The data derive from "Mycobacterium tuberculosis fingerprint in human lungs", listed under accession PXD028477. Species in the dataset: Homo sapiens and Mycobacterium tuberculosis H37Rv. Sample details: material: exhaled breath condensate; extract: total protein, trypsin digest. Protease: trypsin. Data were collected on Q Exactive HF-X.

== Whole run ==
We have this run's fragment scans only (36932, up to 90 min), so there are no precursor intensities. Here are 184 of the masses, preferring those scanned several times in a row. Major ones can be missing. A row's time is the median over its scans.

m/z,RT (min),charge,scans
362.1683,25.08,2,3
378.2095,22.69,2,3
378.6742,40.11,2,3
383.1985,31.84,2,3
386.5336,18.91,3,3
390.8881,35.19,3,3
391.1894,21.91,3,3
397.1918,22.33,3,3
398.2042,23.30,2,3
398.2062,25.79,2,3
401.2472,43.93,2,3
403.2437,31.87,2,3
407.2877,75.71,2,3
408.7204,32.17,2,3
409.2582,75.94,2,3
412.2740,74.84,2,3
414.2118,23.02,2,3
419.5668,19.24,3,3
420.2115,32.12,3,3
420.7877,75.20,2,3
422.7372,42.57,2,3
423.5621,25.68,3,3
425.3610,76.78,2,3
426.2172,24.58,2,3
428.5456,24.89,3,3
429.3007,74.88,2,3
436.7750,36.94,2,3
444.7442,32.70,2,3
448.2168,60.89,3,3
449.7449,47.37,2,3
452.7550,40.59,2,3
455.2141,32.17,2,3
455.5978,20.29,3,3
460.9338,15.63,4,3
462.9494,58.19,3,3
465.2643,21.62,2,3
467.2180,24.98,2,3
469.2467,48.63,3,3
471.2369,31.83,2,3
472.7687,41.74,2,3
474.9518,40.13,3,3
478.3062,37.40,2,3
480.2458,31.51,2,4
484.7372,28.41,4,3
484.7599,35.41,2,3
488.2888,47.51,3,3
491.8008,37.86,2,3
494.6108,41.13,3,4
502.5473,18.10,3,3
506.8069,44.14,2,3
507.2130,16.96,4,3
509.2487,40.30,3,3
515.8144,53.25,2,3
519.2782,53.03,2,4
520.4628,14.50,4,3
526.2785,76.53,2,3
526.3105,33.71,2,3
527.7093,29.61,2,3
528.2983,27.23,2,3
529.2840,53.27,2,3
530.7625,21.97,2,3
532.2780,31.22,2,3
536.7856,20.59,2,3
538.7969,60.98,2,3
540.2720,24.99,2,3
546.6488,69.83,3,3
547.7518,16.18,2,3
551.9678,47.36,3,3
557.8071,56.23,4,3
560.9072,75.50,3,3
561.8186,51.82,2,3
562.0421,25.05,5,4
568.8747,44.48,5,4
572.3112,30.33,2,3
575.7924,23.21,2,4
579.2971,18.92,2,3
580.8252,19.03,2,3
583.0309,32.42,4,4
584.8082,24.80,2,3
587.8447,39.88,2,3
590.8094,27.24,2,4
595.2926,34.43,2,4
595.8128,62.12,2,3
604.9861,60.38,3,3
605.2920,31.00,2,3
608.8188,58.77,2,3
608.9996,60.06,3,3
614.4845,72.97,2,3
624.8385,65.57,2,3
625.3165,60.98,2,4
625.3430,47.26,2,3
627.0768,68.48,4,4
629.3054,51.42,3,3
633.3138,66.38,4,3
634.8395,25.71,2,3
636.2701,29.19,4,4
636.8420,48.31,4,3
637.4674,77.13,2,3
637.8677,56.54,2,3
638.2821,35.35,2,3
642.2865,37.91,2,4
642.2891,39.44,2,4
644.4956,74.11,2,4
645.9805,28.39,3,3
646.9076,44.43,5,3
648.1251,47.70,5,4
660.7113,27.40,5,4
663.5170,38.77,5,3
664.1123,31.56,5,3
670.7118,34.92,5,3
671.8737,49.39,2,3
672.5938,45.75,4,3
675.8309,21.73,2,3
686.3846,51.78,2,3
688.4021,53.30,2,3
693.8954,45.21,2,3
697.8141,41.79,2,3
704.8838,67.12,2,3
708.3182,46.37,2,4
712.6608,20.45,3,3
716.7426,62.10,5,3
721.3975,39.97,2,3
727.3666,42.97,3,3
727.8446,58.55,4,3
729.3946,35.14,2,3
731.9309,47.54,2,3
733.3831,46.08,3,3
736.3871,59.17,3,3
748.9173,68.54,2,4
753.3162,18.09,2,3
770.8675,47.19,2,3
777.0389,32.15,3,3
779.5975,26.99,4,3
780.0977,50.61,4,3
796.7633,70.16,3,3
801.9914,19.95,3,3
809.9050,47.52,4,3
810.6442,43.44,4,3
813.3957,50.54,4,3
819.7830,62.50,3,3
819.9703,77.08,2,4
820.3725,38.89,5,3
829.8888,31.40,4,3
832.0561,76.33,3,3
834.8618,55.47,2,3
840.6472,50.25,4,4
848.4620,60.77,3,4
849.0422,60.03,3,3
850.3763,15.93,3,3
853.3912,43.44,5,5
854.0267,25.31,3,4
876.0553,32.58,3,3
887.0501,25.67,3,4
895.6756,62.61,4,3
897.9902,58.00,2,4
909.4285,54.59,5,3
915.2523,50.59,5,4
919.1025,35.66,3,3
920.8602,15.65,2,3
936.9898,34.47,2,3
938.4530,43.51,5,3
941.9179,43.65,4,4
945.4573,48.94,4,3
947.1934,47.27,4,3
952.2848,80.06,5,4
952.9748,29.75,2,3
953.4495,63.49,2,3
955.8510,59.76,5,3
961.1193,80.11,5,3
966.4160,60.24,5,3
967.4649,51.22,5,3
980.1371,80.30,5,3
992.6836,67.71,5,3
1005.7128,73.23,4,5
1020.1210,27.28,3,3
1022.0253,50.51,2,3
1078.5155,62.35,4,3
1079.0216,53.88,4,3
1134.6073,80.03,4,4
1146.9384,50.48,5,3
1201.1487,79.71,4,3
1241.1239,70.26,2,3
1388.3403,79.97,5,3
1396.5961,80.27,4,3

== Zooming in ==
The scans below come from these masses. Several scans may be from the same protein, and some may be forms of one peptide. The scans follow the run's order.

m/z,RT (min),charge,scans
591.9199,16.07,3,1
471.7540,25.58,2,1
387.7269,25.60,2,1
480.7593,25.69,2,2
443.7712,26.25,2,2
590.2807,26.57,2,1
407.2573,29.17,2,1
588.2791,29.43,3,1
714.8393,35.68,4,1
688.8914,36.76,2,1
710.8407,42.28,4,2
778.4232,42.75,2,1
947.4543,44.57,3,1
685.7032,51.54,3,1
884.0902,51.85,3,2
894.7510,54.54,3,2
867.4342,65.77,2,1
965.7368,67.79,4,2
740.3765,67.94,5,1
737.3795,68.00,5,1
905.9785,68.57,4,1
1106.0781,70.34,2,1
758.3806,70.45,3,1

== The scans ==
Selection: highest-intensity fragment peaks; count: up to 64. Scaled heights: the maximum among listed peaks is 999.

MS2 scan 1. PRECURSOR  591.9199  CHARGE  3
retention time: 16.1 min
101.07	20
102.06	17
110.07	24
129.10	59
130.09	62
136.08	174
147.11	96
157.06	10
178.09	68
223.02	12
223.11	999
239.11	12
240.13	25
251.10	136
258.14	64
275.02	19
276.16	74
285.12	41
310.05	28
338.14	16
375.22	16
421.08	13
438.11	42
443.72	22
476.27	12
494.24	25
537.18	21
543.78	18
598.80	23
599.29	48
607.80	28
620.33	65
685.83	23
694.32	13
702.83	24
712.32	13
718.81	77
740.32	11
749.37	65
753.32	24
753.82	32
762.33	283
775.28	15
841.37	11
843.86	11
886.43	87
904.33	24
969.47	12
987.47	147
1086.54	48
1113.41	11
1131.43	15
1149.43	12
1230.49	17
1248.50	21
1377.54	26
Assignments:
101.07 → immonium Q
102.06 → immonium E
110.07 → immonium H
129.10 → y(1)-H2O
130.09 → y(1)-NH3
136.08 → immonium Y
147.11 → y(1)
223.11 → a(2)
239.11 → int. TH
251.10 → b(2)
258.14 → y(2)-H2O
276.16 → y(2)
310.05 → int. SC(cys)
338.14 → b(3)
375.22 → y(3)
438.11 → int. SC(cys)Q
443.72 → y(8)^2+
476.27 → y(4)
494.24 → y(9)^2+
537.18 → int. SC(cys)QV
543.78 → y(10)^2+
598.80 → y(11)-H2O^2+
599.29 → y(11)-NH3^2+
607.80 → y(11)^2+
620.33 → y(6)
718.81 → y(12)^2+
749.37 → y(7)
753.32 → y(13)-H2O^2+
753.82 → y(13)-NH3^2+
762.33 → y(13)^2+
843.86 → y(14)^2+
886.43 → y(8)
969.47 → y(9)-H2O
987.47 → y(9)
1086.54 → y(10)
First choice: SYSC(cys)QVTHEGSTVEK
Reliability: strong, 90%

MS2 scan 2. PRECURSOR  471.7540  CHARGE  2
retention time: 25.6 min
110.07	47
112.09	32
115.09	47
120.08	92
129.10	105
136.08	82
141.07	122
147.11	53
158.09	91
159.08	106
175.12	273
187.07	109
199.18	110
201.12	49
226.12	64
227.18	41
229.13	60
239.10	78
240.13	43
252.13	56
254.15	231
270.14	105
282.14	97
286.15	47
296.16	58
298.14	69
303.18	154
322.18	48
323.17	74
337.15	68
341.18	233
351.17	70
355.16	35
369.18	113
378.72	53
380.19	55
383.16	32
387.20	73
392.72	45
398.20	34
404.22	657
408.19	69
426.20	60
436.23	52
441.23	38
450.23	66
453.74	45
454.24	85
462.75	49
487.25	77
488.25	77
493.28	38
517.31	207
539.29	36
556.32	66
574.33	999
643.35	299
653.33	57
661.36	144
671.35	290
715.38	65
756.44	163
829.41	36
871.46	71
Assignments:
112.09 → immonium R-NH3
158.09 → y(1)-NH3
159.08 → a(2)
175.12 → y(1)
187.07 → b(2)
229.13 → y(2)-NH3
240.13 → int. LS(-h2o)G
282.14 → b(3)-H2O
286.15 → y(3)-NH3
298.14 → int. DLS(-h2o)
303.18 → y(3)
322.18 → y(7)^2+
341.18 → a(4)
351.17 → b(4)-H2O
355.16 → int. DLS(-h2o)G
369.18 → b(4)
378.72 → y(8)^2+
387.20 → y(4)-NH3
398.20 → a(5)
404.22 → y(4)
408.19 → b(5)-H2O
426.20 → b(5)
436.23 → y(9)^2+
462.75 → prec-H2O^2+
517.31 → y(5)
556.32 → y(6)-H2O
574.33 → y(6)
643.35 → y(7)
756.44 → y(8)
871.46 → y(9)
First choice: ADLS(-h2o)GITGAR
Reliability: moderate, 75%

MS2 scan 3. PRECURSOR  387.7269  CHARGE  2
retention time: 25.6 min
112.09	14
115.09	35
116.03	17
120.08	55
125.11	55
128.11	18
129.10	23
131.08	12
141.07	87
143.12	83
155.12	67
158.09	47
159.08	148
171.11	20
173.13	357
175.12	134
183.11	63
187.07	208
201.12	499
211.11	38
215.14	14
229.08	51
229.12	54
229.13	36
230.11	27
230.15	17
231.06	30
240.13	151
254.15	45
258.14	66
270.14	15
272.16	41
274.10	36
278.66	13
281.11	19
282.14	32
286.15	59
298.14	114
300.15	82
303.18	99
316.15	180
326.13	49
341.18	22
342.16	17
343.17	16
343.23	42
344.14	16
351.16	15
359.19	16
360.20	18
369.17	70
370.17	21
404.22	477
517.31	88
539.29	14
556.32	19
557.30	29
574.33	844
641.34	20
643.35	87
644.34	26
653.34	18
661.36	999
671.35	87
Assignments:
112.09 → immonium R-NH3
131.08 → int. TG-CO
141.07 → int. TG-H2O
143.12 → int. GI-CO
158.09 → y(1)-NH3
159.08 → int. TG
171.11 → int. GI
173.13 → a(2)
175.12 → y(1)
183.11 → b(2)-H2O
201.12 → b(2)
215.14 → int. IT
229.13 → y(2)-NH3
230.11 → int. TGA
230.15 → a(3)
240.13 → b(3)-H2O
254.15 → int. GIT-H2O
258.14 → b(3)
272.16 → int. GIT
278.66 → y(6)-H2O^2+
286.15 → y(3)-NH3
303.18 → y(3)
359.19 → int. SGIT
404.22 → y(4)
517.31 → y(5)
556.32 → y(6)-H2O
557.30 → y(6)-NH3
574.33 → y(6)
643.35 → y(7)-H2O
644.34 → y(7)-NH3
661.36 → y(7)
First choice: LSGITGAR
Reliability: very strong, 99%

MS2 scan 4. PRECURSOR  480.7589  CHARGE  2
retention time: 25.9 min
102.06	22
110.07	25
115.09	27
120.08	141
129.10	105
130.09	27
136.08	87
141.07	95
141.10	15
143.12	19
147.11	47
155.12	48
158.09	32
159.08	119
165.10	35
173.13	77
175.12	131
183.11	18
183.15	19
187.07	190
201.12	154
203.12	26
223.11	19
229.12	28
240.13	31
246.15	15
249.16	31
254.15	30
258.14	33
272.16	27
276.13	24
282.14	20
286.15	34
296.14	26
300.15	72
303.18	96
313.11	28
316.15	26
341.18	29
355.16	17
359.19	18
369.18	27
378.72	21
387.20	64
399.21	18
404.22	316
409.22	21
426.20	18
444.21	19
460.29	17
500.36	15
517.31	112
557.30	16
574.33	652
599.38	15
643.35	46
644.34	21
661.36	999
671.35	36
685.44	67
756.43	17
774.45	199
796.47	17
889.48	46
Relative to scan 3, the neutral mass is about 186.06 Da heavier. Shared peaks include that scan's y(1), y(3), y(4), y(5), y(6) and y(7). Shifted by that mass: scan 3's b(3) to 444.21 (b(5) here).
Assignments:
158.09 → y(1)-NH3
159.08 → a(2)
173.13 → int. LS-CO
175.12 → y(1)
183.11 → int. LS-H2O
187.07 → b(2)
201.12 → int. LS
229.12 → int. DL
240.13 → int. LSG-H2O
246.15 → y(2)
258.14 → int. LSG
272.16 → a(3)
282.14 → b(3)-H2O
286.15 → y(3)-NH3
300.15 → b(3)
303.18 → y(3)
316.15 → int. DLS
359.19 → int. SGIT
369.18 → b(4)-H2O
378.72 → y(8)-H2O^2+
387.20 → y(4)-NH3
404.22 → y(4)
426.20 → b(5)-H2O
444.21 → b(5)
517.31 → y(5)
574.33 → y(6)
643.35 → y(7)-H2O
644.34 → y(7)-NH3
661.36 → y(7)
756.43 → y(8)-H2O
774.45 → y(8)
889.48 → y(9)
First choice: ADLSGITGAR
Reliability: very strong, 99%

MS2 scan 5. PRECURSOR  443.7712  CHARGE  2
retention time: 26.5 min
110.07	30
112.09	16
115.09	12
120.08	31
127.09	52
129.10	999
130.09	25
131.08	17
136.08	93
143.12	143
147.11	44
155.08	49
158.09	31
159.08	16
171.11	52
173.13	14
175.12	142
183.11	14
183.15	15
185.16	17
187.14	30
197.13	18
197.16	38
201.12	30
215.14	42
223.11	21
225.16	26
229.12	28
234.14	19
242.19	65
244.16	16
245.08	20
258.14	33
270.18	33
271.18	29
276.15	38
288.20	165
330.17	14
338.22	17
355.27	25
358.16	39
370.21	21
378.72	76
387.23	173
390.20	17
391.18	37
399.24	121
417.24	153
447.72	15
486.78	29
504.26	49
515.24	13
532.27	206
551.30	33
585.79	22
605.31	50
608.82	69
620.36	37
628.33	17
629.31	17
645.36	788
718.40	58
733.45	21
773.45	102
Assignments:
112.09 → immonium R-NH3
158.09 → y(1)-NH3
175.12 → y(1)
225.16 → b(2)-NH3
242.19 → b(2)
271.18 → y(2)-NH3
288.20 → y(2)
355.27 → b(3)
358.16 → int. IDE
399.24 → y(3)-H2O
417.24 → y(3)
515.24 → y(4)-NH3
532.27 → y(4)
628.33 → y(5)-NH3
645.36 → y(5)
First choice: KIIDEIR
Reliability: very strong, 98%

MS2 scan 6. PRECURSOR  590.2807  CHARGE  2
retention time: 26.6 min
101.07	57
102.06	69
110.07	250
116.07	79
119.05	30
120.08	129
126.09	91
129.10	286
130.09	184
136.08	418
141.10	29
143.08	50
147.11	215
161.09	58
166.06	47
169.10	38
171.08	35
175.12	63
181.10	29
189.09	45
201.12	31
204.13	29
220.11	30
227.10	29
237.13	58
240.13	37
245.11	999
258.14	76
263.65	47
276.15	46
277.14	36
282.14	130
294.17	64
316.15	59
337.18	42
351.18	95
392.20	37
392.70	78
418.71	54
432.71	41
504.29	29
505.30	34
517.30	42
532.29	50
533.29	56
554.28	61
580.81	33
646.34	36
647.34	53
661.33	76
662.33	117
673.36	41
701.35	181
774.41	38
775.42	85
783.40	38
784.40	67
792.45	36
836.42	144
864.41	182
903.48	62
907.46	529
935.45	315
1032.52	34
Assignments:
102.06 → immonium E
110.07 → immonium H
120.08 → immonium F
136.08 → immonium Y
141.10 → int. AP-CO
169.10 → int. AP
227.10 → y(2)-H2O
245.11 → y(2)
276.15 → b(2)-H2O
277.14 → b(2)-NH3
294.17 → b(2)
316.15 → y(3)
351.18 → b(5)^2+
432.71 → b(6)^2+
554.28 → b(4)
673.36 → a(5)
701.35 → b(5)
836.42 → a(6)
864.41 → b(6)
907.46 → a(7)
935.45 → b(7)
First choice: RHPYFYAPE
Reliability: very strong, 99%

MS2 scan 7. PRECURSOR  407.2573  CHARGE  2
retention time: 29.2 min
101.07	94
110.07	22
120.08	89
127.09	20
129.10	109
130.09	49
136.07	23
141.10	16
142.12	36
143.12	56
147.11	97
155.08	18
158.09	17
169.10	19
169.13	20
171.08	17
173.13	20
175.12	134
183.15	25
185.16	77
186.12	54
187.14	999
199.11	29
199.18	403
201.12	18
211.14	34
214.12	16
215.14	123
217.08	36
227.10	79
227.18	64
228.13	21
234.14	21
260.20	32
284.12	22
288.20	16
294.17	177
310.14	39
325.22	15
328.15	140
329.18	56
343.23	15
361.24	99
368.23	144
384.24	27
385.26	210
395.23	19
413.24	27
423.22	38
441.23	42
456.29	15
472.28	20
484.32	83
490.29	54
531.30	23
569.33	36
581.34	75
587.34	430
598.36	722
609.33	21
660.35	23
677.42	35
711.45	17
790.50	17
Assignments:
129.10 → y(1)-H2O
130.09 → y(1)-NH3
147.11 → y(1)
199.18 → a(2)
227.18 → b(2)
260.20 → y(2)
294.17 → y(5)^2+
310.14 → int. PET-H2O
328.15 → int. PET
343.23 → y(3)-H2O
361.24 → y(3)
441.23 → int. LPET
472.28 → y(4)-H2O
490.29 → y(4)
569.33 → y(5)-H2O
587.34 → y(5)
First choice: LLPETLK
Reliability: very strong, 99%

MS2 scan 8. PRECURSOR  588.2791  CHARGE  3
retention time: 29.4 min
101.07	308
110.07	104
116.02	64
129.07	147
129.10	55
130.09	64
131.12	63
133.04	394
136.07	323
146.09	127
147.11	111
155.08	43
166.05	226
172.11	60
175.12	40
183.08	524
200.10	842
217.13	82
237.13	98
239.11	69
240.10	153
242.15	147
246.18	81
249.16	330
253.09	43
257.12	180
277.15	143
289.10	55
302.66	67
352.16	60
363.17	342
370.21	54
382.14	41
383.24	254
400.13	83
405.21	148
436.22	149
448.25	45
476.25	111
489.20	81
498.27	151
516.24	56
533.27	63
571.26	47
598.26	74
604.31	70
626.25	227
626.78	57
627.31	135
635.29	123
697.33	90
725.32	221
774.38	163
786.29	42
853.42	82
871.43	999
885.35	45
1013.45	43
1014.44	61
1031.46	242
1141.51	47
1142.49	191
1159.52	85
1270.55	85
Assignments:
101.07 → immonium Q
110.07 → immonium H
129.10 → y(1)-H2O
130.09 → y(1)-NH3
133.04 → immonium C(cam)
136.07 → immonium Y
147.11 → y(1)
172.11 → a(2)
183.08 → b(2)-NH3
200.10 → b(2)
237.13 → int. HV
242.15 → int. LQ
246.18 → y(2)
249.16 → int. YL-CO
253.09 → int. DH
257.12 → int. QQ
277.15 → int. YL
289.10 → int. QC(cam)
352.16 → int. DHV
363.17 → b(3)
370.21 → int. LQQ
382.14 → int. EDH
383.24 → y(3)
405.21 → int. QYL
436.22 → y(7)^2+
448.25 → a(4)
476.25 → b(4)
489.20 → int. PFED
498.27 → y(4)
516.24 → y(8)^2+
533.27 → int. QYLQ
571.26 → y(9)-H2O^2+
604.31 → b(5)
626.25 → int. PFEDH
627.31 → y(5)
635.29 → y(10)-H2O^2+
725.32 → int. PFEDHV
774.38 → y(6)
853.42 → y(7)-H2O
871.43 → y(7)
1013.45 → y(8)-H2O
1014.44 → y(8)-NH3
1031.46 → y(8)
1141.51 → y(9)-H2O
1142.49 → y(9)-NH3
1159.52 → y(9)
1270.55 → y(10)-NH3
First choice: AQYLQQC(cam)PFEDHVK
Reliability: very strong, 99%

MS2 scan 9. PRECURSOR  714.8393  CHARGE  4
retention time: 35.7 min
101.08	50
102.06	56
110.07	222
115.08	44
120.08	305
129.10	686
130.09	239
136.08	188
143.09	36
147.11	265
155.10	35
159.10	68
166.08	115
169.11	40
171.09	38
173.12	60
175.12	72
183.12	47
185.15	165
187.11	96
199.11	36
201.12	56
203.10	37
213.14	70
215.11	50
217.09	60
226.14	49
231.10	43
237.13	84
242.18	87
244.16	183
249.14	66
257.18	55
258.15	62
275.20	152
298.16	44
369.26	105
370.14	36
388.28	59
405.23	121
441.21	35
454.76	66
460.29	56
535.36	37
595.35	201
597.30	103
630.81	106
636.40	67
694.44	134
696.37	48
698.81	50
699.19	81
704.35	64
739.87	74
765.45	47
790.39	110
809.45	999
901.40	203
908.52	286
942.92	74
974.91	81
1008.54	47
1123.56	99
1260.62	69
Assignments:
102.06 → immonium E
110.07 → immonium H
120.08 → immonium F
129.10 → y(1)-H2O
130.09 → y(1)-NH3
147.11 → y(1)
369.26 → b(3)
405.23 → b(7)^2+
454.76 → b(8)^2+
535.36 → y(4)
595.35 → b(5)
630.81 → y(10)^2+
704.35 → y(11)^2+
739.87 → y(12)^2+
765.45 → y(6)
790.39 → y(13)^2+
809.45 → b(7)
901.40 → y(14)^2+
908.52 → b(8)
942.92 → y(15)-CH4SO^2+
974.91 → y(15)^2+
1008.54 → y(8)
1123.56 → y(9)
1260.62 → y(10)
First choice: LVRPEVDVM(ox)C(cys)TAFHDNEETFLKK
Reliability: strong, 90%

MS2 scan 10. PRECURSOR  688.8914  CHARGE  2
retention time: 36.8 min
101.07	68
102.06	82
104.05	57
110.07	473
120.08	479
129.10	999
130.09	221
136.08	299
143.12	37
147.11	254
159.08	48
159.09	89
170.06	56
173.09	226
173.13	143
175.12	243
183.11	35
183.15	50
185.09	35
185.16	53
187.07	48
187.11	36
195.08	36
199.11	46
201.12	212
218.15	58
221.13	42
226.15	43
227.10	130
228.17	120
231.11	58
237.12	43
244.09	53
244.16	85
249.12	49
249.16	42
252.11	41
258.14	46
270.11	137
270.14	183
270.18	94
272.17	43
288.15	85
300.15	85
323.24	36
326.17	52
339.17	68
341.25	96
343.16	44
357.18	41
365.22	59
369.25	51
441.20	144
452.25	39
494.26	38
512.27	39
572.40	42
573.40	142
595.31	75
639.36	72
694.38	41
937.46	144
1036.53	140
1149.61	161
Assignments:
102.06 → immonium E
120.08 → immonium F
129.10 → y(1)-H2O
130.09 → y(1)-NH3
147.11 → y(1)
201.12 → y(2)-NH3
218.15 → y(2)
228.17 → b(2)
323.24 → b(3)-H2O
341.25 → b(3)
343.16 → int. VNE
365.22 → y(3)
494.26 → y(4)
595.31 → y(5)
639.36 → y(11)^2+
694.38 → y(6)
937.46 → y(8)
1036.53 → y(9)
1149.61 → y(10)
First choice: VKLVNEVTEFAK
Reliability: very strong, 99%

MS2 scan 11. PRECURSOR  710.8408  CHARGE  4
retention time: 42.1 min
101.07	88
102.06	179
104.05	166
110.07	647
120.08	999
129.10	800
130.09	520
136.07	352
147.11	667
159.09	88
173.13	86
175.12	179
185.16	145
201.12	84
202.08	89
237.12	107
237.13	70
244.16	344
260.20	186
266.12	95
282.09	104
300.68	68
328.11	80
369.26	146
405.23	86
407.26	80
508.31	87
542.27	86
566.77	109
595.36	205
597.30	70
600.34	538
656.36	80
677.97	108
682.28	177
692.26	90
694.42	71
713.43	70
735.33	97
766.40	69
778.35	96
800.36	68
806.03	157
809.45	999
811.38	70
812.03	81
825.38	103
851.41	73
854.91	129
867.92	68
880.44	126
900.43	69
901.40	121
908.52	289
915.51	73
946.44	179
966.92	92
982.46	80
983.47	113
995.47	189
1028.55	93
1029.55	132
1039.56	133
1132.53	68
Assignments:
102.06 → immonium E
104.05 → immonium M
110.07 → immonium H
120.08 → immonium F
129.10 → y(1)-H2O
130.09 → y(1)-NH3
147.11 → y(1)
185.16 → a(2)
369.26 → b(3)
405.23 → b(7)^2+
595.36 → b(5)
677.97 → y(16)^3+
694.42 → b(6)
809.45 → b(7)
901.40 → y(14)^2+
908.52 → b(8)
966.92 → y(15)^2+
1039.56 → b(9)
First choice: LVRPEVDVMC(cys)TAFHDNEETFLKK
Reliability: very weak, 30%

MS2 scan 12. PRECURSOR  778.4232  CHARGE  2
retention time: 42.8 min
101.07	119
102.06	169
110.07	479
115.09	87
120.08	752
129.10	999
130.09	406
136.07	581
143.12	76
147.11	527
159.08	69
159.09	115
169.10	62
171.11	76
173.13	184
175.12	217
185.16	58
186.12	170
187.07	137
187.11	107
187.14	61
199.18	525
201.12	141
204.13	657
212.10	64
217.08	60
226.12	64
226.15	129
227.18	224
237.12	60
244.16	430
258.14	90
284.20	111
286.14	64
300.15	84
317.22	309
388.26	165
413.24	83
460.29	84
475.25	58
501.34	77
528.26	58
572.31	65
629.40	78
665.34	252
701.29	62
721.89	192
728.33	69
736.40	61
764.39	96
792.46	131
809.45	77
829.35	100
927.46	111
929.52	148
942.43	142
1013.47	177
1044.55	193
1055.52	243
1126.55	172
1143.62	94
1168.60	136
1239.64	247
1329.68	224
Assignments:
101.07 → immonium Q
102.06 → immonium E
110.07 → immonium H
129.10 → y(1)-H2O
130.09 → y(1)-NH3
136.07 → immonium Y
143.12 → int. LG-CO
147.11 → y(1)
159.08 → int. GE-CO
171.11 → int. LG
186.12 → y(2)-H2O
187.07 → int. GE
187.11 → y(2)-NH3
199.18 → a(2)
204.13 → y(2)
227.18 → b(2)
284.20 → b(3)
286.14 → int. GEV
300.15 → int. LGE
317.22 → y(3)
388.26 → y(4)
413.24 → b(4)
501.34 → y(5)
528.26 → b(9)^2+
572.31 → y(10)^2+
629.40 → y(6)
665.34 → y(12)^2+
721.89 → y(13)^2+
736.40 → a(7)
764.39 → b(7)
792.46 → y(7)
927.46 → b(8)
929.52 → y(8)
1044.55 → y(9)
1055.52 → b(9)
1143.62 → y(10)
1168.60 → b(10)
1239.64 → b(11)
1329.68 → y(12)
First choice: LLGEVDHYQLALGK
Reliability: very strong, 99%

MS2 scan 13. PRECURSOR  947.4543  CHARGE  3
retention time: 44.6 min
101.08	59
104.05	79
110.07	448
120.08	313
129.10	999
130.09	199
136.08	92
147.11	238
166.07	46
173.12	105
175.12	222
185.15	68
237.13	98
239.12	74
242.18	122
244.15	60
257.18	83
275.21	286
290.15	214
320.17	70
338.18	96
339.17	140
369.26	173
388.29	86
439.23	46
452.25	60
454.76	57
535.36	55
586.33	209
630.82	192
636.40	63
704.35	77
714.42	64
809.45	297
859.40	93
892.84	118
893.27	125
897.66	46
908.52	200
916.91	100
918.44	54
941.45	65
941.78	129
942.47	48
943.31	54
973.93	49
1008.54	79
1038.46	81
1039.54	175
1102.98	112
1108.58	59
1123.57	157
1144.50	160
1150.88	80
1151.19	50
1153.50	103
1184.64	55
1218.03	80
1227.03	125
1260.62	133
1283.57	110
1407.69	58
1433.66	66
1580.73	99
Against scan 9, the neutral mass is about 15.99 Da lighter. Shared peaks include scan 9's b(8)^2+, y(1), y(4), y(8), y(9), y(10), y(10)^2+ and y(11)^2+.
Assignments:
104.05 → immonium M
110.07 → immonium H
120.08 → immonium F
129.10 → y(1)-H2O
147.11 → y(1)
275.21 → y(2)
369.26 → b(3)
388.29 → y(3)
439.23 → y(7)-NH3^2+
454.76 → b(8)^2+
535.36 → y(4)
630.82 → y(10)^2+
636.40 → y(5)
704.35 → y(11)^2+
809.45 → b(7)
859.40 → b(14)^2+
908.52 → b(8)
916.91 → b(15)^2+
941.45 → prec-H2O^3+
941.78 → prec-NH3^3+
973.93 → b(16)^2+
1008.54 → y(8)
1038.46 → b(17)^2+
1102.98 → b(18)^2+
1123.57 → y(9)
1144.50 → b(19)-H2O^2+
1153.50 → b(19)^2+
1218.03 → b(20)-H2O^2+
1227.03 → b(20)^2+
1260.62 → y(10)
1283.57 → b(21)^2+
1407.69 → y(11)
1433.66 → b(12)
1580.73 → b(13)
First choice: LVRPEVDVMC(cys)TAFHDNEETFLKK
Reliability: strong, 85%

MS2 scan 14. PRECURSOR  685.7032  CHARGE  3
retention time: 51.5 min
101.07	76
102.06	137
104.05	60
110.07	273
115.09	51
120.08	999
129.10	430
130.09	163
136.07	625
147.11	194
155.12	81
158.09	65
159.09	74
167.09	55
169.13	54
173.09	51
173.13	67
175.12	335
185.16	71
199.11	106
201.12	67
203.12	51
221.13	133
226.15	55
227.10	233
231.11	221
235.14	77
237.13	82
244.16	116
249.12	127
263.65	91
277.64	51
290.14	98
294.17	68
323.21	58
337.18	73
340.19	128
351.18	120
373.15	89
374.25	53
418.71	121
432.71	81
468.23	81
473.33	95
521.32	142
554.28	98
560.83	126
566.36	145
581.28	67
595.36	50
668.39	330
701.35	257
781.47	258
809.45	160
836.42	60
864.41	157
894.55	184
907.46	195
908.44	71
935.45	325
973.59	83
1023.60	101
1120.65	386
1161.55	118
Against scan 6, the neutral mass is about 875.54 Da heavier. Shared peaks include scan 6's b(2), b(4), b(5), b(5)^2+, b(6), b(6)^2+ and b(7). Shifted by that mass: that scan's y(2) to 1120.65 (y(9) here).
Assignments:
102.06 → immonium E
110.07 → immonium H
120.08 → immonium F
136.07 → immonium Y
158.09 → y(1)-NH3
175.12 → y(1)
199.11 → int. PE-CO
227.10 → int. PE
277.64 → b(4)^2+
294.17 → b(2)
340.19 → int. PEL
351.18 → b(5)^2+
374.25 → y(3)
432.71 → b(6)^2+
468.23 → b(7)^2+
521.32 → y(4)
554.28 → b(4)
560.83 → y(9)^2+
581.28 → b(9)^2+
668.39 → y(5)
701.35 → b(5)
781.47 → y(6)
836.42 → a(6)
864.41 → b(6)
894.55 → y(7)
907.46 → a(7)
935.45 → b(7)
1023.60 → y(8)
1120.65 → y(9)
1161.55 → b(9)
First choice: RHPYFYAPELLFFAKR
Reliability: very strong, 99%

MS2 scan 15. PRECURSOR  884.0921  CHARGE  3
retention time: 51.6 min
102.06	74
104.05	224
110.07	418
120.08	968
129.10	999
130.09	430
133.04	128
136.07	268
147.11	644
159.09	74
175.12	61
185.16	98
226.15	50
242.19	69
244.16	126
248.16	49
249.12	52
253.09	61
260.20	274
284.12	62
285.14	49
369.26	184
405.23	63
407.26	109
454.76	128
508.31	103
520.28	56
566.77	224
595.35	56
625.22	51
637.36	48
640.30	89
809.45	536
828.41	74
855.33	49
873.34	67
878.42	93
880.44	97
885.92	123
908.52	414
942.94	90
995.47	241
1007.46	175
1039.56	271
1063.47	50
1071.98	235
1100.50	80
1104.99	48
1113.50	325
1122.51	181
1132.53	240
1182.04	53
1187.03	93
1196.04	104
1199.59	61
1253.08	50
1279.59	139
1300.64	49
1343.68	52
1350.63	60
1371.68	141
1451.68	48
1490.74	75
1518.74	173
Relative to scan 13, this peptide measures about 190.09 Da lighter. The peaks in common include scan 13's b(3), b(7), b(8), b(8)^2+ and y(1).
Assignments:
102.06 → immonium E
104.05 → immonium M
110.07 → immonium H
120.08 → immonium F
129.10 → y(1)-H2O
130.09 → y(1)-NH3
133.04 → immonium C(cam)
147.11 → y(1)
185.16 → a(2)
242.19 → y(2)-H2O
249.12 → int. TF
253.09 → int. HD
260.20 → y(2)
285.14 → int. FH
369.26 → b(3)
405.23 → b(7)^2+
407.26 → y(3)
454.76 → b(8)^2+
508.31 → y(4)
520.28 → b(9)^2+
566.77 → y(9)^2+
595.35 → b(5)
637.36 → y(5)
640.30 → y(10)^2+
809.45 → b(7)
828.41 → b(14)^2+
878.42 → prec-NH3^3+
880.44 → y(7)
885.92 → b(15)^2+
908.52 → b(8)
942.94 → b(16)^2+
995.47 → y(8)
1007.46 → b(17)^2+
1039.56 → b(9)
1063.47 → b(18)-NH3^2+
1071.98 → b(18)^2+
1113.50 → b(19)-H2O^2+
1122.51 → b(19)^2+
1132.53 → y(9)
1187.03 → b(20)-H2O^2+
1196.04 → b(20)^2+
1199.59 → b(10)
1279.59 → y(10)
1300.64 → b(11)
1343.68 → a(12)
1350.63 → y(11)
1371.68 → b(12)
1451.68 → y(12)
1490.74 → a(13)
1518.74 → b(13)
First choice: LVRPEVDVMC(cam)TAFHDNEETFLK
Reliability: very strong, 99%

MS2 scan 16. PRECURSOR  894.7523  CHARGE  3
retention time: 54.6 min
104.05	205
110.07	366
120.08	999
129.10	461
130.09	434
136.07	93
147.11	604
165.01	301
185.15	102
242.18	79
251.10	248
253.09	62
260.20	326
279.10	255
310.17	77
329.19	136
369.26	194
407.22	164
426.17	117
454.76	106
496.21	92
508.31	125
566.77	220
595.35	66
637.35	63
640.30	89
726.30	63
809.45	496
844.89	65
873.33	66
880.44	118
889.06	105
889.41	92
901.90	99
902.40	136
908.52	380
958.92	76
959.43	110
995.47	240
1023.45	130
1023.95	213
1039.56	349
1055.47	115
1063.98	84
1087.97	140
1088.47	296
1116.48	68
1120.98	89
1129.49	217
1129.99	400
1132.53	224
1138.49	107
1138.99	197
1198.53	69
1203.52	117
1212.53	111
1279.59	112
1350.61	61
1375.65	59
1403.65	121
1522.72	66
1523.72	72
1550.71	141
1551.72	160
Compared with scan 15, the neutral mass is about 31.98 Da heavier. Shared peaks include that scan's y(5), y(7), y(8), y(9), y(9)^2+, y(10), y(10)^2+ and y(11). Shifted by that mass, divided by the ion's charge: that scan's b(12) to 1403.65, b(13) to 1550.71, b(15)^2+ to 901.90, b(16)^2+ to 958.92, b(17)^2+ to 1023.45.
Assignments:
104.05 → immonium M
110.07 → immonium H
120.08 → immonium F
129.10 → y(1)-H2O
130.09 → y(1)-NH3
147.11 → y(1)
242.18 → y(2)-H2O
253.09 → int. HD
260.20 → y(2)
310.17 → y(5)-H2O^2+
369.26 → b(3)
454.76 → b(8)^2+
508.31 → y(4)
566.77 → y(9)^2+
595.35 → b(5)
637.35 → y(5)
640.30 → y(10)^2+
809.45 → b(7)
880.44 → y(7)
889.06 → prec-NH3^3+
901.90 → b(15)^2+
902.40 → b(15)^2+ 13C
908.52 → b(8)
958.92 → b(16)^2+
959.43 → b(16)^2+ 13C
995.47 → y(8)
1023.45 → b(17)^2+
1023.95 → b(17)^2+ 13C
1087.97 → b(18)^2+
1088.47 → b(18)^2+ 13C
1129.49 → b(19)-H2O^2+
1129.99 → b(19)-NH3^2+
1132.53 → y(9)
1138.49 → b(19)^2+
1138.99 → b(19)^2+ 13C
1203.52 → b(20)-NH3^2+
1279.59 → y(10)
1350.61 → y(11)
1403.65 → b(12)
1550.71 → b(13)
1551.72 → b(13) 13C
First choice: LVRPEVDVM(diox)C(cam)TAFHDNEETFLK
Reliability: weak, 50%

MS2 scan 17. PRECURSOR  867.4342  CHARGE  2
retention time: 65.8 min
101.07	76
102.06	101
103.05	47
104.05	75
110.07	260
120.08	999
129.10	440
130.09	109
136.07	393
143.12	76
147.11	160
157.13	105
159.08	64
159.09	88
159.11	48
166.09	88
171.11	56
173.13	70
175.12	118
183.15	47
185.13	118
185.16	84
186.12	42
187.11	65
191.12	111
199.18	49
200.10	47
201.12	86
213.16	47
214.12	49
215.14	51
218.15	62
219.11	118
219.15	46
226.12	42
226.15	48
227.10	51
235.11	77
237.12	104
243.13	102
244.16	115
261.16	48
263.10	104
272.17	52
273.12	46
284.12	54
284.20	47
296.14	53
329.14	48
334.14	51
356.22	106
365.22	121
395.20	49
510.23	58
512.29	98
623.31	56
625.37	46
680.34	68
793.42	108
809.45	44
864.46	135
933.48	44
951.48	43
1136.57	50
Assignments:
110.07 → immonium H
120.08 → immonium F
159.08 → b(2)
166.09 → y(1)
219.11 → y(2)-H2O
237.12 → y(2)
273.12 → int. SAN
284.20 → int. LGL
296.14 → b(3)
329.14 → int. NVD
334.14 → int. DFA
395.20 → b(4)
510.23 → b(5)
623.31 → b(6)
680.34 → b(7)
793.42 → b(8)
864.46 → b(9)
933.48 → b(10)-H2O
951.48 → b(10)
1136.57 → b(12)
First choice: GTHVDLGLASANVDFAF
Reliability: strong, 90%

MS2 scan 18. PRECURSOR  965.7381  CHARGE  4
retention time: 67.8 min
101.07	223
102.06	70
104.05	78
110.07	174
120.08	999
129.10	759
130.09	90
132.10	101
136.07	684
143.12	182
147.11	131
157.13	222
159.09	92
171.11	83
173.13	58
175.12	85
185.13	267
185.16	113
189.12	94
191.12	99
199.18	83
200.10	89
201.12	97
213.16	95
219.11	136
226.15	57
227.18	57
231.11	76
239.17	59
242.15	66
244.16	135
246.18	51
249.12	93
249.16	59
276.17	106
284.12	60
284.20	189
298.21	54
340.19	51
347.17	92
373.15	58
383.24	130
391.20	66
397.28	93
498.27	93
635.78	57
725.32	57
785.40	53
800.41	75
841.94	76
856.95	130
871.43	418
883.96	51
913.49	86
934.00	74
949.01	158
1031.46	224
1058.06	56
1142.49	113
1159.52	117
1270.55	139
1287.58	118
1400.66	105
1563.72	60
Assignments:
101.07 → immonium Q
102.06 → immonium E
110.07 → immonium H
120.08 → immonium F
129.10 → y(1)-H2O
130.09 → y(1)-NH3
136.07 → immonium Y
143.12 → int. LG-CO
147.11 → y(1)
157.13 → int. AL-CO
171.11 → int. LG
185.13 → int. AL
185.16 → int. LV-CO
191.12 → int. AF-CO
199.18 → int. LI-CO
200.10 → int. AQ
213.16 → int. LV
219.11 → int. AF
227.18 → int. LI
242.15 → int. LQ
246.18 → y(2)
276.17 → b(2)
284.20 → int. ALV
298.21 → int. LIA
347.17 → int. FAQ
383.24 → y(3)
391.20 → b(3)
397.28 → int. ALVL
498.27 → y(4)
635.78 → y(10)-NH3^2+
725.32 → int. PFEDHV
871.43 → y(7)
883.96 → b(14)^2+
1031.46 → y(8)
1142.49 → y(9)-NH3
1159.52 → y(9)
1270.55 → y(10)-NH3
1287.58 → y(10)
1400.66 → y(11)
1563.72 → y(12)
First choice: FKDLGEENFK(hex)ALVLIAFAQYLQQC(cam)PFEDHVK
Reliability: very weak, 30%

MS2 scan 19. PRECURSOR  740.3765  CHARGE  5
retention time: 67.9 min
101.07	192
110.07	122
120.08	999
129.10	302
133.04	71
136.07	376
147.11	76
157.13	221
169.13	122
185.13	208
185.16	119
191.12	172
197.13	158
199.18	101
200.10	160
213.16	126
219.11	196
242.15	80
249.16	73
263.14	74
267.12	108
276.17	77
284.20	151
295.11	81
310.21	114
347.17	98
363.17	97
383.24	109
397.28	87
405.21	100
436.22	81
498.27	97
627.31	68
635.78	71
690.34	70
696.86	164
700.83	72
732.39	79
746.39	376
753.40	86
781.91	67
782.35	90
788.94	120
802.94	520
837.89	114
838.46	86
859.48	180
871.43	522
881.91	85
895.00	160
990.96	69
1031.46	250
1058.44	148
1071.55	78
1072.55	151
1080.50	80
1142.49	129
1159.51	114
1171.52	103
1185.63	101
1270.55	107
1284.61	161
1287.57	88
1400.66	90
Against scan 8, this peptide measures about 1935.03 Da heavier. Shared peaks include scan 8's y(1), y(3), y(4), y(5), y(7), y(7)^2+, y(8) and y(9).
Assignments:
101.07 → immonium Q
110.07 → immonium H
120.08 → immonium F
129.10 → y(1)-H2O
133.04 → immonium C(cam)
136.07 → immonium Y
147.11 → y(1)
157.13 → int. AL-CO
185.13 → int. AL
185.16 → int. LV-CO
191.12 → int. AF-CO
200.10 → int. AQ
213.16 → int. LV
219.11 → int. AF
242.15 → int. LQ
276.17 → b(2)
284.20 → int. ALV
347.17 → int. FAQ
363.17 → int. AQY
383.24 → y(3)
397.28 → int. ALVL
405.21 → int. QYL
436.22 → y(7)^2+
498.27 → y(4)
627.31 → y(5)
635.78 → y(10)-NH3^2+
690.34 → b(6)
696.86 → b(12)^2+
700.83 → y(11)^2+
746.39 → b(13)^2+
802.94 → b(14)^2+
837.89 → y(13)-NH3^2+
859.48 → b(15)^2+
871.43 → y(7)
881.91 → y(14)^2+
895.00 → b(16)^2+
990.96 → y(16)^2+
1031.46 → y(8)
1080.50 → b(9)
1142.49 → y(9)-NH3
1159.51 → y(9)
1270.55 → y(10)-NH3
1287.57 → y(10)
1400.66 → y(11)
First choice: FKDLGEENFKALVLIAFAQYLQQC(cam)PFEDHVK
Reliability: very strong, 99%

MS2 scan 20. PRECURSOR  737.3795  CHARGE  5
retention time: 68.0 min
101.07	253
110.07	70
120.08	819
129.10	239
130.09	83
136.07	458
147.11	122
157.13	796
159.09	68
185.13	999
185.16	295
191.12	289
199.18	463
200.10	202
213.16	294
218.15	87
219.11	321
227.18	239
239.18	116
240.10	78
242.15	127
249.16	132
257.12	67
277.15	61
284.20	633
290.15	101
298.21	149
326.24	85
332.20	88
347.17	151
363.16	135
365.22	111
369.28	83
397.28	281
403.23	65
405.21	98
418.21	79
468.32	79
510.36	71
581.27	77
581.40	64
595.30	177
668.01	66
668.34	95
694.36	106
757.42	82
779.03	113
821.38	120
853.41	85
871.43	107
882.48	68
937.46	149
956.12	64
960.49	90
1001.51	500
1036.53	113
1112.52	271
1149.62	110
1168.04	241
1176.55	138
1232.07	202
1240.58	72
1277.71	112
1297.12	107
Compared with scan 10, this peptide measures about 2306.09 Da heavier. Recurring here: that scan's y(1), y(2), y(3), y(5), y(8), y(9) and y(10).
Assignments:
101.07 → immonium Q
110.07 → immonium H
120.08 → immonium F
129.10 → y(1)-H2O
130.09 → y(1)-NH3
136.07 → immonium Y
147.11 → y(1)
157.13 → a(2)
185.13 → b(2)
185.16 → int. LV-CO
191.12 → int. AF-CO
199.18 → int. LI-CO
200.10 → int. AQ
213.16 → int. LV
218.15 → y(2)
219.11 → int. AF
227.18 → int. LI
242.15 → int. LQ
249.16 → int. YL-CO
257.12 → int. QQ
277.15 → int. YL
284.20 → b(3)
290.15 → int. AFA
298.21 → int. LIA
326.24 → int. LVL
332.20 → int. IAF
347.17 → int. FAQ
363.16 → int. AQY
365.22 → y(3)
369.28 → a(4)
397.28 → b(4)
403.23 → int. IAFA
405.21 → int. QYL
418.21 → int. AFAQ
510.36 → b(5)
581.40 → b(6)
595.30 → y(5)
668.01 → y(17)^3+
668.34 → y(17)^3+ 13C
757.42 → y(13)^2+
937.46 → y(8)
1001.51 → y(17)^2+
1036.53 → y(9)
1112.52 → y(18)^2+
1149.62 → y(10)
1168.04 → y(19)-NH3^2+
1176.55 → y(19)^2+
1232.07 → y(20)-NH3^2+
1240.58 → y(20)^2+
1277.71 → y(11)
1297.12 → y(21)^2+
First choice: ALVLIAFAQYLQQC(cys)PFEDHVKLVNEVTEFAK
Reliability: strong, 90%

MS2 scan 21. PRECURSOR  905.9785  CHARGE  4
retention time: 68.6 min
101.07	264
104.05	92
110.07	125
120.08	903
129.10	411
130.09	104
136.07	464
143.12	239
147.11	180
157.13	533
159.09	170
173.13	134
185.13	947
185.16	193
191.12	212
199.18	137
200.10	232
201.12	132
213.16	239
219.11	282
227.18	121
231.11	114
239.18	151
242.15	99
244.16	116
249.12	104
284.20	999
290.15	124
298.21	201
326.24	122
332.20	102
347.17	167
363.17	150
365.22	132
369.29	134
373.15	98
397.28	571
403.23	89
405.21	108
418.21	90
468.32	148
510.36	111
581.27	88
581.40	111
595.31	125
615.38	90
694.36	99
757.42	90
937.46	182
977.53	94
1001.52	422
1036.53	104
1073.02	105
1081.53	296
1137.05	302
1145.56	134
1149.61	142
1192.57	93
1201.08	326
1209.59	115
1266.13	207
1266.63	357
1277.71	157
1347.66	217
Relative to scan 20, the neutral mass is about 61.98 Da lighter. Shared peaks include scan 20's y(3), y(5), y(8), y(9), y(10), y(11), y(13)^2+ and y(17)^2+. Shifted by that mass, divided by the ion's charge: that scan's y(18)^2+ to 1081.53, y(19)^2+ to 1145.56, y(20)^2+ to 1209.59, y(21)^2+ to 1266.13.
Assignments:
101.07 → immonium Q
110.07 → immonium H
120.08 → immonium F
129.10 → y(1)-H2O
130.09 → y(1)-NH3
136.07 → immonium Y
147.11 → y(1)
157.13 → a(2)
185.13 → b(2)
185.16 → int. LV-CO
191.12 → int. AF-CO
199.18 → int. LI-CO
200.10 → int. AQ
201.12 → y(2)-NH3
213.16 → int. LV
219.11 → int. AF
227.18 → int. LI
242.15 → int. LQ
284.20 → b(3)
290.15 → int. AFA
298.21 → int. LIA
326.24 → int. LVL
332.20 → int. IAF
347.17 → int. FAQ
363.17 → int. AQY
365.22 → y(3)
369.29 → a(4)
397.28 → b(4)
403.23 → int. IAFA
405.21 → int. QYL
418.21 → int. AFAQ
510.36 → b(5)
581.40 → b(6)
595.31 → y(5)
757.42 → y(13)^2+
937.46 → y(8)
1001.52 → y(17)^2+
1036.53 → y(9)
1073.02 → y(18)-NH3^2+
1081.53 → y(18)^2+
1137.05 → y(19)-NH3^2+
1145.56 → y(19)^2+
1149.61 → y(10)
1201.08 → y(20)-NH3^2+
1209.59 → y(20)^2+
1266.13 → y(21)^2+
1266.63 → y(21)^2+ 13C
1277.71 → y(11)
1347.66 → y(22)^2+
First choice: ALVLIAFAQYLQQC(cam)PFEDHVKLVNEVTEFAK
Reliability: very strong, 99%

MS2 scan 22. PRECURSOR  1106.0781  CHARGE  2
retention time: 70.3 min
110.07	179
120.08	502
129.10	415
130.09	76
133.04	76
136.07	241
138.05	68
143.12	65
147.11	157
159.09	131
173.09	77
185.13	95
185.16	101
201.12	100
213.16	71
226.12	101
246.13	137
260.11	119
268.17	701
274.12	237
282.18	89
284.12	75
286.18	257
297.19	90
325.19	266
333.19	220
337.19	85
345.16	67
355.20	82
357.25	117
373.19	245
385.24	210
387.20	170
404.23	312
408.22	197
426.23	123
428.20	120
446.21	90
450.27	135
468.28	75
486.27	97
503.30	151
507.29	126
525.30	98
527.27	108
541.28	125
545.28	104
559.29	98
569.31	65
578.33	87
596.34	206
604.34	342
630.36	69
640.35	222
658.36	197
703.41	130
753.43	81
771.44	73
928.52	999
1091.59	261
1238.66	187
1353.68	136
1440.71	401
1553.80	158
Assignments:
120.08 → immonium F
129.10 → y(1)-H2O
130.09 → y(1)-NH3
133.04 → immonium C(cam)
136.07 → immonium Y
147.11 → y(1)
159.09 → immonium W
173.09 → b(2)
185.16 → int. LV-CO
201.12 → int. IS
213.16 → int. LV
226.12 → int. PGA
246.13 → int. C(cam)L-CO
260.11 → int. VC(cam)
268.17 → b(3)-H2O
274.12 → int. C(cam)L
286.18 → b(3)
325.19 → int. PGAV
333.19 → y(2)
357.25 → a(4)
373.19 → int. LVC(cam)
385.24 → b(4)
387.20 → y(3)-NH3
404.23 → y(3)
426.23 → int. PGAVT
486.27 → y(4)-NH3
503.30 → y(4)
525.30 → int. PGAVTV
527.27 → b(5)-H2O
545.28 → b(5)
604.34 → y(5)
630.36 → a(6)
640.35 → b(6)-H2O
658.36 → b(6)
703.41 → y(6)
753.43 → b(7)-H2O
771.44 → b(7)
928.52 → y(9)
1091.59 → y(10)
1238.66 → y(11)
1353.68 → y(12)
1440.71 → y(13)
1553.80 → y(14)
First choice: ATLVC(cam)LISDFYPGAVTVAWK
Reliability: very strong, 99%

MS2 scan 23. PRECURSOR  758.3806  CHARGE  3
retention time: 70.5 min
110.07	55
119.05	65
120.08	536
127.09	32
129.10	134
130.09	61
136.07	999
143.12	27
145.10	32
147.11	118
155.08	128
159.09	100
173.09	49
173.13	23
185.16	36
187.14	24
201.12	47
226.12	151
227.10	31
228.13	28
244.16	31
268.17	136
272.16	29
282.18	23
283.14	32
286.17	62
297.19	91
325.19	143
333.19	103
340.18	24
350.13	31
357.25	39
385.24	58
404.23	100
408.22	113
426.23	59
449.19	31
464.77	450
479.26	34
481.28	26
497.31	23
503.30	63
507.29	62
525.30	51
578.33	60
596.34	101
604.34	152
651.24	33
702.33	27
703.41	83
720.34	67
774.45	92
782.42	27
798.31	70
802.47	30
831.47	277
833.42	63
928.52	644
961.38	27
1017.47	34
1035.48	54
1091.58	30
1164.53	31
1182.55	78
Against scan 22, the neutral mass is about 61.98 Da heavier. Recurring here: scan 22's y(1), y(2), y(3), y(4), y(5), y(6), y(9) and y(10). Shifted by that mass: scan 22's b(6) to 720.34, b(7) to 833.42.
Assignments:
120.08 → immonium F
129.10 → y(1)-H2O
130.09 → y(1)-NH3
136.07 → immonium Y
145.10 → a(2)
147.11 → y(1)
155.08 → b(2)-H2O
159.09 → immonium W
173.09 → b(2)
173.13 → int. IS-CO
201.12 → int. IS
226.12 → int. PGA
228.13 → int. GAV
268.17 → b(3)-H2O
272.16 → int. AVT
286.17 → b(3)
325.19 → int. PGAV
333.19 → y(2)
350.13 → int. SDF
357.25 → a(4)
385.24 → b(4)
404.23 → y(3)
426.23 → int. PGAVT
449.19 → int. C(cys)LI
464.77 → y(9)^2+
503.30 → y(4)
525.30 → int. PGAVTV
604.34 → y(5)
702.33 → b(6)-H2O
703.41 → y(6)
720.34 → b(6)
774.45 → y(7)
831.47 → y(8)
833.42 → b(7)
928.52 → y(9)
1017.47 → b(9)-H2O
1035.48 → b(9)
1091.58 → y(10)
1164.53 → b(10)-H2O
1182.55 → b(10)
First choice: ATLVC(cys)LISDFYPGAVTVAWK
Reliability: strong, 90%

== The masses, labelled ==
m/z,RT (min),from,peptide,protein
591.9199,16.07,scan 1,SYSC(cys)QVTHEGSTVEK,IGLC2 (or a close relative)
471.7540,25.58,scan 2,ADLS(-h2o)GITGAR (uncertain),"SERPINA3, if the peptide is right"
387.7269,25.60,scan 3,LSGITGAR,SERPINA3
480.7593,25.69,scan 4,ADLSGITGAR,SERPINA3
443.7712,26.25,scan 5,KIIDEIR,KIF5C
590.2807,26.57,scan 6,RHPYFYAPE,ALB
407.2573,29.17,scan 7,LLPETLK,SERPINA3 (or a close relative)
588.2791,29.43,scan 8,AQYLQQC(cam)PFEDHVK,ALB
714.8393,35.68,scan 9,LVRPEVDVM(ox)C(cys)TAFHDNEETFLKK,ALB
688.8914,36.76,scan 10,VKLVNEVTEFAK,ALB
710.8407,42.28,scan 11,LVRPEVDVMC(cys)TAFHDNEETFLKK (only a guess),"ALB, if the peptide is right"
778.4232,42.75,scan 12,LLGEVDHYQLALGK,FCN3
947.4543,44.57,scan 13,LVRPEVDVMC(cys)TAFHDNEETFLKK,ALB
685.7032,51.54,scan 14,RHPYFYAPELLFFAKR,ALB
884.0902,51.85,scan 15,LVRPEVDVMC(cam)TAFHDNEETFLK,ALB
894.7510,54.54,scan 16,LVRPEVDVM(diox)C(cam)TAFHDNEETFLK (uncertain),"ALB, if the peptide is right"
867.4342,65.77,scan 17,GTHVDLGLASANVDFAF,SERPINA3
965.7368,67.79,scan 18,FKDLGEENFK(hex)ALVLIAFAQYLQQC(cam)PFEDHVK (only a guess),"ALB, if the peptide is right"
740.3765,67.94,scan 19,FKDLGEENFKALVLIAFAQYLQQC(cam)PFEDHVK,ALB
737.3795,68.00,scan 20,ALVLIAFAQYLQQC(cys)PFEDHVKLVNEVTEFAK,ALB
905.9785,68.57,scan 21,ALVLIAFAQYLQQC(cam)PFEDHVKLVNEVTEFAK,ALB
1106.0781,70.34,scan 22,ATLVC(cam)LISDFYPGAVTVAWK,IGLC2 (or a close relative)
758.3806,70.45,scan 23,ATLVC(cys)LISDFYPGAVTVAWK,IGLC2 (or a close relative)

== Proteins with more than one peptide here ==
- Scans 1, 22 and 23: 2 peptides of Immunoglobulin lambda constant 2 (IGLC2, P0DOY2). These scans cover residues 24-43 and 84-98 of its 106 residues. Each could also come from a close relative.
- Scans 3, 4, 7 and 17: 4 peptides of Alpha-1-antichymotrypsin (SERPINA3, P01011). These scans cover residues 42-58, 291-297 and 341-350 of its 423 residues. 1 of the peptides could also come from a close relative. Scan 2 may belong here too.
- Scans 6, 8, 9, 10, 13, 14, 15, 19, 20 and 21: 8 peptides of Albumin (ALB, P02768). These scans cover residues 35-75, 139-161 and 169-184 of its 609 residues. Scans 11, 16 and 18 may belong here too.